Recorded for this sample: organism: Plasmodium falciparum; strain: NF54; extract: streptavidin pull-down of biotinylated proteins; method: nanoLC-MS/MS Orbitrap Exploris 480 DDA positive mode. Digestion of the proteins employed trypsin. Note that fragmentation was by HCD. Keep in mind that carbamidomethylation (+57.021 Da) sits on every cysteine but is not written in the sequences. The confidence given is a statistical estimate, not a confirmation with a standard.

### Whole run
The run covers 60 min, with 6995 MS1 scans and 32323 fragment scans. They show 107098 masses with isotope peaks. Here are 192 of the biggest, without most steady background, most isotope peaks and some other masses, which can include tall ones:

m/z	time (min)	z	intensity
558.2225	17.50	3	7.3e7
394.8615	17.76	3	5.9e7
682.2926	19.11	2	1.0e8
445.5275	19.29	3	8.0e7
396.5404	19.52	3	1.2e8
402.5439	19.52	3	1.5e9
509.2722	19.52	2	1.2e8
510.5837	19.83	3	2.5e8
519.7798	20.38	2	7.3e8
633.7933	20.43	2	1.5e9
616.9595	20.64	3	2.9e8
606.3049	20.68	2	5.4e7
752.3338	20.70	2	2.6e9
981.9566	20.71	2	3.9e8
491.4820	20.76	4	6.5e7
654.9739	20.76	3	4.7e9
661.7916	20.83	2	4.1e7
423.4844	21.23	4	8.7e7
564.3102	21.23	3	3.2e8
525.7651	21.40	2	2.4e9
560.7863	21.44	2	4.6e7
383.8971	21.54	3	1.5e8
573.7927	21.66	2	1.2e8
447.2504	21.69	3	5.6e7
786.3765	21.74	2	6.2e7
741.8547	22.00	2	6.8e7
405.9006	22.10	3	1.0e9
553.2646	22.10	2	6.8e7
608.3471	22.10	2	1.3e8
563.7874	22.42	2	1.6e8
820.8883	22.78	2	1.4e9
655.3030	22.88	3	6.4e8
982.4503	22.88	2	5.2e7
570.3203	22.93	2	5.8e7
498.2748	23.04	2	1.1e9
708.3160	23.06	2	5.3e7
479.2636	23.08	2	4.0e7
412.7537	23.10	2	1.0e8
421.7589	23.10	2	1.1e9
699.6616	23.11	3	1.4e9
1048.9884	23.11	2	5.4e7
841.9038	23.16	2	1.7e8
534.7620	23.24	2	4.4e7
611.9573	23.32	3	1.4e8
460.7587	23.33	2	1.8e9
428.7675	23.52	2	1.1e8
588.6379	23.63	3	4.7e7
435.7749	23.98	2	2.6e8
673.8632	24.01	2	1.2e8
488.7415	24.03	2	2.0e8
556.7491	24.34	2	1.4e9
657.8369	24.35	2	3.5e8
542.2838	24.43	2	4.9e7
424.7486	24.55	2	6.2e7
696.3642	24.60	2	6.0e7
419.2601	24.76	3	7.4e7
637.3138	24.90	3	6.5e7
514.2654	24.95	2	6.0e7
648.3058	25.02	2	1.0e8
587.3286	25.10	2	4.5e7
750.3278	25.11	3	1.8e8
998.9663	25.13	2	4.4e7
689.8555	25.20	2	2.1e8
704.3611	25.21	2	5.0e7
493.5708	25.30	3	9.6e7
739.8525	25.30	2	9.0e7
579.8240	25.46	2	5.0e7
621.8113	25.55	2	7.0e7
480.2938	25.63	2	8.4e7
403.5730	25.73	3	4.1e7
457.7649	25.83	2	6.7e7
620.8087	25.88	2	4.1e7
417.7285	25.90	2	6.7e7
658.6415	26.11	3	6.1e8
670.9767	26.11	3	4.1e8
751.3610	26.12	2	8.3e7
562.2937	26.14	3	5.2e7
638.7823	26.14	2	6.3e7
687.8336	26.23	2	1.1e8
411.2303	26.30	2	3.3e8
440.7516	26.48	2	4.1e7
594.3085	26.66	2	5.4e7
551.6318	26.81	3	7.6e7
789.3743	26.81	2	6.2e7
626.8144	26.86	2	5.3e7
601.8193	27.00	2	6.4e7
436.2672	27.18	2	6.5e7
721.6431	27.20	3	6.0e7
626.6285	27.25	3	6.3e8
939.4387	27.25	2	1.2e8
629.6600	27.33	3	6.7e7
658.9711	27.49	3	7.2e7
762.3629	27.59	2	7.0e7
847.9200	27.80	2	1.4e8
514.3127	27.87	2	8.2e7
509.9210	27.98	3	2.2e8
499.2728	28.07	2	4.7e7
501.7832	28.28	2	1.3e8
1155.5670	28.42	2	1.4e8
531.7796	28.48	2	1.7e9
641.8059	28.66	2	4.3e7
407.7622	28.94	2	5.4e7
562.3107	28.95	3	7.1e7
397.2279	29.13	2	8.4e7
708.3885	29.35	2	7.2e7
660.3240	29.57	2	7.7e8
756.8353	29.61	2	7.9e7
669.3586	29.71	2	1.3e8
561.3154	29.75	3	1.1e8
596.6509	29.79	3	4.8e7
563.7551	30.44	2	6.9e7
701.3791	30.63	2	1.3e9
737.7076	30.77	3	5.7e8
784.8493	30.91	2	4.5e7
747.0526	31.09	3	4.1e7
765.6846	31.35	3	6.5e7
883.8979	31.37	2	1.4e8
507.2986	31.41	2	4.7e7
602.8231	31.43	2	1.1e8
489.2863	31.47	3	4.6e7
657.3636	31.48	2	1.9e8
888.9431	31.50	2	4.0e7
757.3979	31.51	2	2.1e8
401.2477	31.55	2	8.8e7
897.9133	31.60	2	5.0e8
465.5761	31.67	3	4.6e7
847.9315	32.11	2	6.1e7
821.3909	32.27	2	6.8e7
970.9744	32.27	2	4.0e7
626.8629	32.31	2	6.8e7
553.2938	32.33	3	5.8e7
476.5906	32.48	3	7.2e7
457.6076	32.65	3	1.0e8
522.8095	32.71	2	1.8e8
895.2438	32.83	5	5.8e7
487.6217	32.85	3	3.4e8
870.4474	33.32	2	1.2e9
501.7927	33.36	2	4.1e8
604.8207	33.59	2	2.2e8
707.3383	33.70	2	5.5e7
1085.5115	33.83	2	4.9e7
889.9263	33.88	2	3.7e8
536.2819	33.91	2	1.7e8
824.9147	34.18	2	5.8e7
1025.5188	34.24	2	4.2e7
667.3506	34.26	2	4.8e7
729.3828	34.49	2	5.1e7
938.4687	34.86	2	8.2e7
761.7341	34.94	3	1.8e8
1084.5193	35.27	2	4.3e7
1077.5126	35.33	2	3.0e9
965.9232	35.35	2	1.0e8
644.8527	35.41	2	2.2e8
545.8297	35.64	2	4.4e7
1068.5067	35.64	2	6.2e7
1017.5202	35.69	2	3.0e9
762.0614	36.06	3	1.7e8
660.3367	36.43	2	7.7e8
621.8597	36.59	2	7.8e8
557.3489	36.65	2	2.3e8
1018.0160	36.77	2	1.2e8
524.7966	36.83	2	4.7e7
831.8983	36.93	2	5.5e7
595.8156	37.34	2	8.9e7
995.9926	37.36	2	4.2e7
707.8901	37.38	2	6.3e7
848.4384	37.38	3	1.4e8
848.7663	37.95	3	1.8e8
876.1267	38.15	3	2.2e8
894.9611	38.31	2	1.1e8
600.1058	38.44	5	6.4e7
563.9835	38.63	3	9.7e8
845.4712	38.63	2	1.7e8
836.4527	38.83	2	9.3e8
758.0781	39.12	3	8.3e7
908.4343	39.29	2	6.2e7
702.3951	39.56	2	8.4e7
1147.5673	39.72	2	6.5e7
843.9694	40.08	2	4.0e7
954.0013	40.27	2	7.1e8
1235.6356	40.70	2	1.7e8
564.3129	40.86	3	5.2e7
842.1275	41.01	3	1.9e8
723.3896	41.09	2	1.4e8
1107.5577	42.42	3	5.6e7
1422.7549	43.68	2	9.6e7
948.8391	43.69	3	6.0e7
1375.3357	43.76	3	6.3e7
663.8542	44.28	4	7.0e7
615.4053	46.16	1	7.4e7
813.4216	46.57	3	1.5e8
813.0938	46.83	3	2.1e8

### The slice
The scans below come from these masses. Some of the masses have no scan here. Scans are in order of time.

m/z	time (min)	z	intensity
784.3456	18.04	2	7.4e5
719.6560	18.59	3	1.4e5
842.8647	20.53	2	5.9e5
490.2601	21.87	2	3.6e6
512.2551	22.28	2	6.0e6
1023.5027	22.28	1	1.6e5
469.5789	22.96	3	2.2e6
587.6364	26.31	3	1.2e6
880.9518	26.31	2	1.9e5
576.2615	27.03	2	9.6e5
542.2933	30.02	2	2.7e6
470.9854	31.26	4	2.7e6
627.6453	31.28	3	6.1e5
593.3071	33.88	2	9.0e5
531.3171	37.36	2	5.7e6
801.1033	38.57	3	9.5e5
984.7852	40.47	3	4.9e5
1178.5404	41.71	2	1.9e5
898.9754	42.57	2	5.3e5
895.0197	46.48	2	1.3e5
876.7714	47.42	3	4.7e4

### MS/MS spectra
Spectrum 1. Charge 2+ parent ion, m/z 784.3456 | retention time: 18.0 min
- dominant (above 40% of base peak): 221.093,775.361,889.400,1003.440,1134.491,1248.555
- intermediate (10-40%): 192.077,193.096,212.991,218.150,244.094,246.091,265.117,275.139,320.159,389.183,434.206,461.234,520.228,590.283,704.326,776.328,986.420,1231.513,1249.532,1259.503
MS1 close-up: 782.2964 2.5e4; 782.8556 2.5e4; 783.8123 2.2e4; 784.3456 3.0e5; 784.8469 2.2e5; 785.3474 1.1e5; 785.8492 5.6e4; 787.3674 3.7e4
Fragment ions:
218.150 → y2 +AK
461.234 → y4 +NE
590.283 → y5 +E
704.326 → y6 +N
775.361 → y7 +A
889.400 → y8 +N
1003.440 → y9 +N
1134.491 → y10 +M
221.093 → b2 +YG
320.159 → b3 +V
434.206 → b4 +N
986.420 → y9-NH3
1231.513 → y11-NH3
193.096 → a2
244.094 → internal NE
246.091 → internal NM
Proposed sequence: YGVNMNNANENEAK - 99%

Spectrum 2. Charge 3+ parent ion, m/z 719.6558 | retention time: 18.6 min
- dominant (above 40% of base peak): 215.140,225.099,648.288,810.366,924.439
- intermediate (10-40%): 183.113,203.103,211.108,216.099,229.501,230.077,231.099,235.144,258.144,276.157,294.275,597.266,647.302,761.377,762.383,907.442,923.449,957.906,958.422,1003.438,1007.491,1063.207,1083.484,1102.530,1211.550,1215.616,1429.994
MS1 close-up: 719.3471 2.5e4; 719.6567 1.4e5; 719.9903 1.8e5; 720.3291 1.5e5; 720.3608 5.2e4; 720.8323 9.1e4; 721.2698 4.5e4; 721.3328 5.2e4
Fragment ions:
276.157 → y2 +EK
203.103 → y3^2+ +E
648.288 → y5 +EN
761.377 → y6 +I
924.439 → y7 +Y
957.906 → y16^2+
1003.438 → b9
258.144 → y2-H2O
215.140 → a2
Proposed sequence: EISSNKNDDTEYIENEEK - 90%

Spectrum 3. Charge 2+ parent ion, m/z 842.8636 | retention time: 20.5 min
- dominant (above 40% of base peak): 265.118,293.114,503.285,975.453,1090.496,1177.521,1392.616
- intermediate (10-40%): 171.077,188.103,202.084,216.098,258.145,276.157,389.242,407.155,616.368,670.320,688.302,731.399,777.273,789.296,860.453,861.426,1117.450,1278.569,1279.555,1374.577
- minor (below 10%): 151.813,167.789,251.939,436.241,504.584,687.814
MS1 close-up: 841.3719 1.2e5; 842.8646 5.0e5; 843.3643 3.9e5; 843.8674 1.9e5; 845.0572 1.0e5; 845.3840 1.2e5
Fragment ions:
276.157 → y2 +EK
389.242 → y3 +I
503.285 → y4 +N
616.368 → y5 +I
731.399 → y6 +D
975.453 → y8 +DE
1090.496 → y9 +D
1177.521 → y10 +S
1278.569 → y11 +T
1392.616 → y12 +N
293.114 → b2 +YE
407.155 → b3 +N
258.145 → y2-H2O
687.814 → y12-H2O^2+
688.302 → y12-NH3^2+
265.118 → a2
188.103 → internal NT-CO
216.098 → internal NT
Proposed sequence: YENTSDDEDINIEK - 99%

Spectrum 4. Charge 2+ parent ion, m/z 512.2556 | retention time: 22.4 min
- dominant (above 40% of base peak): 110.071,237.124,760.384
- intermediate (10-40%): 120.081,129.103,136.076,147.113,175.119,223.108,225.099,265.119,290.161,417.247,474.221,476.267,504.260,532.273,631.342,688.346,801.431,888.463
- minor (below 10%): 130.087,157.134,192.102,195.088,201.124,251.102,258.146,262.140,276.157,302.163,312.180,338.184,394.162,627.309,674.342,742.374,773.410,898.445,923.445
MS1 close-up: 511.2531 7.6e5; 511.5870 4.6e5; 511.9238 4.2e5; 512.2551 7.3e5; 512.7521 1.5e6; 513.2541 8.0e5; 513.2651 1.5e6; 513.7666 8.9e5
Fragment ions:
147.113 → y1 +K
262.140 → y2 +D
474.221 → y4 +PD
674.342 → y6 +SI
773.410 → y7 +V
251.102 → b2 +SY
129.103 → y1-H2O
130.087 → y1-NH3
532.273 → b5-H2O
223.108 → a2
136.076 → imm. Y
Proposed sequence: SYVSIPDDK - 99%

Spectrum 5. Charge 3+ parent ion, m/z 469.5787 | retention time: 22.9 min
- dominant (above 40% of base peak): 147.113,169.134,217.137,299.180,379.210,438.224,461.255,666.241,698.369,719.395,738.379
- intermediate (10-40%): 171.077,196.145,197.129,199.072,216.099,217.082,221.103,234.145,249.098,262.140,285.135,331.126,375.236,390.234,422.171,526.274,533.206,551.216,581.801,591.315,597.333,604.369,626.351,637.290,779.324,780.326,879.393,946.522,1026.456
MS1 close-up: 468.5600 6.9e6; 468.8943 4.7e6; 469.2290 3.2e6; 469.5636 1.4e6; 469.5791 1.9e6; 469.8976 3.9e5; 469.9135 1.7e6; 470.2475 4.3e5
Fragment ions:
147.113 → y1 +K
262.140 → y2 +D
390.234 → y3 +K
604.369 → y5 +TL
719.395 → y6 +D
946.522 → y8 +NI
581.801 → y10^2+ +TD
217.137 → a2
331.126 → internal TDN
Proposed sequence: LMTDNIDTLKDK - 99%

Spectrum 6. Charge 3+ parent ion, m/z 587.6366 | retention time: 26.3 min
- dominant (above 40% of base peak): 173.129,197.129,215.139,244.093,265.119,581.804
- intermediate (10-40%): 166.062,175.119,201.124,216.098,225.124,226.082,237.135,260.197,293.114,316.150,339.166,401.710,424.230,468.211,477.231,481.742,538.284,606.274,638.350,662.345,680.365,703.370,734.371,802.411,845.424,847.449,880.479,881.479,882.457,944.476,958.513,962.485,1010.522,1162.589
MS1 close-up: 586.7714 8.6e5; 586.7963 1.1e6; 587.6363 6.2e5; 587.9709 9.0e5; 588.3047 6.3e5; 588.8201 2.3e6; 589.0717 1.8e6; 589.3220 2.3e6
Fragment ions:
477.231 → y4
606.274 → y5 +E
734.371 → y6 +K
847.449 → y7 +I
424.230 → y7^2+
962.485 → y8 +D
481.742 → y8^2+
538.284 → y9^2+ +L
1162.589 → y10 +S
581.804 → y10^2+
638.350 → y11^2+ +I
944.476 → y8-H2O
225.124 → b2-H2O
339.166 → b3-H2O
468.211 → b4-H2O
1010.522 → b9-NH3
215.139 → a2
173.129 → internal IS-CO
201.124 → internal IS
216.098 → internal QS
226.082 → internal NE-H2O
244.093 → internal NE
316.150 → internal SLD
Proposed sequence: EINEISLDIKEDQSK - 99%

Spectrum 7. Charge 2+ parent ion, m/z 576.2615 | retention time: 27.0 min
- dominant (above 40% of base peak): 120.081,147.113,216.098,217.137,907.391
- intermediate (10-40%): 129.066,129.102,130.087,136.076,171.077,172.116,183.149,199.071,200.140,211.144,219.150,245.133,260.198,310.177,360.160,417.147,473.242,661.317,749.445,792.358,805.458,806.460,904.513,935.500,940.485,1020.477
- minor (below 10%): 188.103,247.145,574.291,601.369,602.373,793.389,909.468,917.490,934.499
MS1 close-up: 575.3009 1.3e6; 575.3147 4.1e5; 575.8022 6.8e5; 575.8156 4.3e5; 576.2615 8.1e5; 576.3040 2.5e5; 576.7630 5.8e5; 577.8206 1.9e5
Fragment ions:
147.113 → y1 +K
310.177 → y2 +Y
473.242 → y3 +Y
574.291 → y4 +T
661.317 → y5 +S
792.358 → y6 +M
907.391 → y7 +D
1020.477 → y8 +L
245.133 → b2 +ML
360.160 → b3 +D
129.102 → y1-H2O
130.087 → y1-NH3
217.137 → a2
136.076 → imm. Y
Proposed sequence: MLDMSTYYK - 99%

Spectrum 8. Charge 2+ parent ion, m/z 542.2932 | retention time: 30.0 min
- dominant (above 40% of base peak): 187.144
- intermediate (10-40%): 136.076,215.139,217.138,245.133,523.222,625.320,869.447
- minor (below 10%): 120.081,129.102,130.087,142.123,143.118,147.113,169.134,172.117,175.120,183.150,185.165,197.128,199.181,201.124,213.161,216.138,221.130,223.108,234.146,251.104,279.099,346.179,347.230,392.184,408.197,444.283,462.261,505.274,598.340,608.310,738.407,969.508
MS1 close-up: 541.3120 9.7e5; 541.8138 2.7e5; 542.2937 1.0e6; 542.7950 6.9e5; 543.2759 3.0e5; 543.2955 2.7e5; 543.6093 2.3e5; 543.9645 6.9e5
Fragment ions:
147.113 → y1 +K
234.146 → y2 +S
347.230 → y3 +I
462.261 → y4 +D
625.320 → y5 +Y
738.407 → y6 +I
869.447 → y7 +M
215.139 → b2 +TI
346.179 → b3 +M
129.102 → y1-H2O
130.087 → y1-NH3
216.138 → y2-H2O
197.128 → b2-H2O
187.144 → a2
201.124 → internal IS
217.138 → internal IM-CO
245.133 → internal IM
251.104 → internal YD-CO
279.099 → internal YD
392.184 → internal IYD
408.197 → internal MIY
523.222 → internal MIYD
136.076 → imm. Y
Proposed sequence: TIMIYDISK - 99%

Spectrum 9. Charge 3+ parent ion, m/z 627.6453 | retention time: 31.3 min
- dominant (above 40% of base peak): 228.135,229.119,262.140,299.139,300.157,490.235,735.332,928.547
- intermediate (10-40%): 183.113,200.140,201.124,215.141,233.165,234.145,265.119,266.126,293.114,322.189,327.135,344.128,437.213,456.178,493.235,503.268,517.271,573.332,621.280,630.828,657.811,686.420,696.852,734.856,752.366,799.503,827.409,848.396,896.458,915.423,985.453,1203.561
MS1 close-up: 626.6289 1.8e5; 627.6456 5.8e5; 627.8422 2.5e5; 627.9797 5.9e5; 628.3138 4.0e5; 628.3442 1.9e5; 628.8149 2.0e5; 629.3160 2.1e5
Fragment ions:
262.140 → y2 +DK
490.235 → y4 +PM
621.280 → y5 +M
848.396 → y7 +LN
985.453 → y8 +H
493.235 → y8^2+
1203.561 → y10 +AF
734.856 → y12^2+ +HQ
229.119 → b2 +ID
300.157 → b3 +A
896.458 → b8
517.271 → b9^2+ +H
630.828 → b11^2+ +LN
657.811 → y11-NH3^2+
201.124 → a2
200.140 → internal LN-CO
228.135 → internal LN
266.126 → internal HQ
322.189 → internal AIH
344.128 → internal PMD
437.213 → internal DAIH
Proposed sequence: IDAIHQAFHLNMPMDK - 99%

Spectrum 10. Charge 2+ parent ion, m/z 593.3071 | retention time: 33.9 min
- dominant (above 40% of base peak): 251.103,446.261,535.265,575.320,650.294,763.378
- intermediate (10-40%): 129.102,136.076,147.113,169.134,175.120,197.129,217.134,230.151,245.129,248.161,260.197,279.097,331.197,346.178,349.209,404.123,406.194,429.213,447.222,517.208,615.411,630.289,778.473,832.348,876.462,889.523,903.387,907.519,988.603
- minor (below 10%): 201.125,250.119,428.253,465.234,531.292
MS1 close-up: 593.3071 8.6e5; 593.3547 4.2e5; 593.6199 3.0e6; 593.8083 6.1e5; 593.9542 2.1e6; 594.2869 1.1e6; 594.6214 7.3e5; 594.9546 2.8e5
Fragment ions:
147.113 → y1 +K
260.197 → y2 +L
615.411 → y5 +IEI
778.473 → y6 +Y
907.519 → y7 +E
279.097 → b2 +DY
129.102 → y1-H2O
251.103 → a2
406.194 → internal EYI
136.076 → imm. Y
Proposed sequence: DYEYIEILK - 99%

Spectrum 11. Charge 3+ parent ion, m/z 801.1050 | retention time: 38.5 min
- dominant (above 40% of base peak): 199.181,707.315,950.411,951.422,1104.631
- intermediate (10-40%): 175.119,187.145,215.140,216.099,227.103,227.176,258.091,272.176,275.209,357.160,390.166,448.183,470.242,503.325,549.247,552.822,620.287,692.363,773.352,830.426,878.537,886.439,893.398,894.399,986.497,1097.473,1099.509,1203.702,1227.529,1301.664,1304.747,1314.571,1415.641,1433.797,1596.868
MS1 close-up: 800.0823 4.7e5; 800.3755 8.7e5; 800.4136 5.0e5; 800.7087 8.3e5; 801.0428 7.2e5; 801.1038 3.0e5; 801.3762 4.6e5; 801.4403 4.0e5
Fragment ions:
275.209 → y2 +KK
503.325 → y4 +LD
878.537 → y7 +YIV
1104.631 → y9 +PE
552.822 → y9^2+
1203.702 → y10 +V
1304.747 → y11 +T
1433.797 → y12 +E
1596.868 → y13 +Y
227.176 → b2 +II
692.363 → b6
199.181 → a2
390.166 → internal PEY
Proposed sequence: IINTSYLYETVPEYIVLDKK - 99%
Another precursor seems to contribute: ITDSPCVLVTSEFGWSANMER, charge 3, m/z 800.37; its peaks: y1 175.119, b2 215.140, y4 549.247, y5 620.287, y6 707.315, b7 773.352, b8 886.439, y7 893.398

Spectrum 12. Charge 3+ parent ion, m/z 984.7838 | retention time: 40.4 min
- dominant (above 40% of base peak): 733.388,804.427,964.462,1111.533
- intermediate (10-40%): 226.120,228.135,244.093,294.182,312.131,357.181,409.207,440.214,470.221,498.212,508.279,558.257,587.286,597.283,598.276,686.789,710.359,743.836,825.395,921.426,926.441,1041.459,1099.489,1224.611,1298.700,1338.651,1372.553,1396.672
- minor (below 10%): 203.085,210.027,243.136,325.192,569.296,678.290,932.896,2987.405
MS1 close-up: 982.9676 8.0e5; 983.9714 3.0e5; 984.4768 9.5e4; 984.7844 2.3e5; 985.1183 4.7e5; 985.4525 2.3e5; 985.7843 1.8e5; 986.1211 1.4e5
Fragment ions:
294.182 → y2 +FK
409.207 → y3 +D
508.279 → y4 +V
733.388 → y6 +PQ
804.427 → y7 +A
964.462 → y8 +C
1111.533 → y9 +F
1224.611 → y10 +I
1338.651 → y11 +N
312.131 → b3 +SSH
498.212 → b4 +W
597.283 → b5 +V
710.359 → b6 +L
825.395 → b7 +D
926.441 → b8 +T
1041.459 → b9 +D
1372.553 → b12 +GCN
686.789 → b12^2+
921.426 → b16^2+
226.120 → internal PQ
228.135 → internal NL
243.136 → internal LE
244.093 → internal EN
357.181 → internal NLE
440.214 → internal PQVD
587.286 → internal PQVDF
Proposed sequence: SSHWVLDTDGCNLENIFCAPQVDFK - 99%

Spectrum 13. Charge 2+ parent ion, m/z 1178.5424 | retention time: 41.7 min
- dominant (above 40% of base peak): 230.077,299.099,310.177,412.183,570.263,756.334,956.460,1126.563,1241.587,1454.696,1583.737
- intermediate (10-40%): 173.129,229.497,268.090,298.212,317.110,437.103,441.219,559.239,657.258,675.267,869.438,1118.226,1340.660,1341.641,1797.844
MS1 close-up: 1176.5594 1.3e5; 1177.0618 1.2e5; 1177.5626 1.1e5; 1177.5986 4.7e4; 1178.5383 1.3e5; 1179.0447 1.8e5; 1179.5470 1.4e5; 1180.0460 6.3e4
Fragment ions:
310.177 → y2 +YK
441.219 → y3 +M
570.263 → y4 +E
756.334 → y5 +W
869.438 → y6 +L
956.460 → y7 +S
1126.563 → y9 +GL
1241.587 → y10 +D
1340.660 → y11 +V
1454.696 → y12 +N
1583.737 → y13 +E
1797.844 → y15 +DV
230.077 → b2 +DN
317.110 → b3 +S
559.239 → b5 +LE
299.099 → b3-H2O
412.183 → b4-H2O
Proposed sequence: DNSLEDVENVDGLSLWEMYK - 99%

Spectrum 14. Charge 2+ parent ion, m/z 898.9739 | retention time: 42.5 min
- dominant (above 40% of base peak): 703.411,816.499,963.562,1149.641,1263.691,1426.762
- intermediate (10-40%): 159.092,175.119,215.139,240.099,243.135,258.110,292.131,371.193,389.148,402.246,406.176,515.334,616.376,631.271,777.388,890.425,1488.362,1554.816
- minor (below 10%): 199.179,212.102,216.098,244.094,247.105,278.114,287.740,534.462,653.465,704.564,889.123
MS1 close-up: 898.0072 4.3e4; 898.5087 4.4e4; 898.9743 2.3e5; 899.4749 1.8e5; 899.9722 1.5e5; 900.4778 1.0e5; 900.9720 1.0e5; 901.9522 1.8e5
Fragment ions:
175.119 → y1 +R
402.246 → y3 +NL
515.334 → y4 +L
616.376 → y5 +T
703.411 → y6 +S
816.499 → y7 +I
963.562 → y8 +F
1149.641 → y9 +W
1263.691 → y10 +N
1426.762 → y11 +Y
1554.816 → y12 +Q
243.135 → b2 +IE
371.193 → b3 +Q
631.271 → b5-NH3
215.139 → a2
240.099 → internal EQ-H2O
258.110 → internal EQ
278.114 → internal YN
292.131 → internal QY
406.176 → internal QYN
159.092 → imm. W
Proposed sequence: IEQYNWFISTLNLR - 99%

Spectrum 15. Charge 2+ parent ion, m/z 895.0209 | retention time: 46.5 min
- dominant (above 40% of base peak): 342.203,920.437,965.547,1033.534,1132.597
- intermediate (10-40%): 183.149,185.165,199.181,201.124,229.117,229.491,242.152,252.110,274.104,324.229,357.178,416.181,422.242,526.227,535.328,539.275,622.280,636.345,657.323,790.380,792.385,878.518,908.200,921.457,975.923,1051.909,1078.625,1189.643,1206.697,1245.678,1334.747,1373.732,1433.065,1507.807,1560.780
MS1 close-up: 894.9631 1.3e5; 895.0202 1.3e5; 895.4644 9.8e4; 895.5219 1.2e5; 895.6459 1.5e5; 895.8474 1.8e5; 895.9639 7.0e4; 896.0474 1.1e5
Fragment ions:
422.242 → y3 +FQK
535.328 → y4 +L
878.518 → y7 +PFV
965.547 → y8 +S
1078.625 → y9 +I
1206.697 → y10 +Q
1334.747 → y11 +Q
342.203 → b3 +LID
1189.643 → y10-NH3
199.181 → a2
357.178 → internal DIQ
Proposed sequence: LIDIQQISPFVLFQK - 99%
Another precursor seems to contribute: TGDAAQIVIGAGINMAMR, charge 2, m/z 894.96; its peaks: b3 274.104, b5 416.181, y5 622.280, b7 657.323, y7 792.385, y10 1033.534, y11 1132.597, y12 1245.678

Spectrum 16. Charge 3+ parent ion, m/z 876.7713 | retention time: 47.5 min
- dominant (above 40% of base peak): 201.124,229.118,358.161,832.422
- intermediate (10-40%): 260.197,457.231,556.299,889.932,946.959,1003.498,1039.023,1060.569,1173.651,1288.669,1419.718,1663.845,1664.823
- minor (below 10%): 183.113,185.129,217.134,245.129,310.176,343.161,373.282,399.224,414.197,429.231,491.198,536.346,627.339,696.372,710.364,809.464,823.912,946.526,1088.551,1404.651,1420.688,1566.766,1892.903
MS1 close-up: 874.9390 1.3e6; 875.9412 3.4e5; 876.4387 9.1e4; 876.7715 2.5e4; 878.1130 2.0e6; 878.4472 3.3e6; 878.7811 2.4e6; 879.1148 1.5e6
Fragment ions: none
Proposed sequence: no confident match

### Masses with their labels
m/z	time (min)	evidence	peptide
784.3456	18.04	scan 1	YGVNMNNANENEAK
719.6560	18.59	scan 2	EISSNKNDDTEYIENEEK
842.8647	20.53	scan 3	YENTSDDEDINIEK
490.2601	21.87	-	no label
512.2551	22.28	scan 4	SYVSIPDDK
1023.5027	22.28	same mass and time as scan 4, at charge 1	SYVSIPDDK
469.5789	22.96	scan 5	LMTDNIDTLKDK
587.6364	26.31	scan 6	EINEISLDIKEDQSK
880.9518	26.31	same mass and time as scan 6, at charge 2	EINEISLDIKEDQSK
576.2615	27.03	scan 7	MLDMSTYYK
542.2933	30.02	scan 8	TIMIYDISK
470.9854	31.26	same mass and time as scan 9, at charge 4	IDAIHQAFHLNMPMDK
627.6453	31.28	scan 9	IDAIHQAFHLNMPMDK
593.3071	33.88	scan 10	DYEYIEILK
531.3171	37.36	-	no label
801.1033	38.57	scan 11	IINTSYLYETVPEYIVLDKK
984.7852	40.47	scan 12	SSHWVLDTDGCNLENIFCAPQVDFK
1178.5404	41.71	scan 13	DNSLEDVENVDGLSLWEMYK
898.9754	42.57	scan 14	IEQYNWFISTLNLR
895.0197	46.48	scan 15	LIDIQQISPFVLFQK
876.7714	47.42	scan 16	no label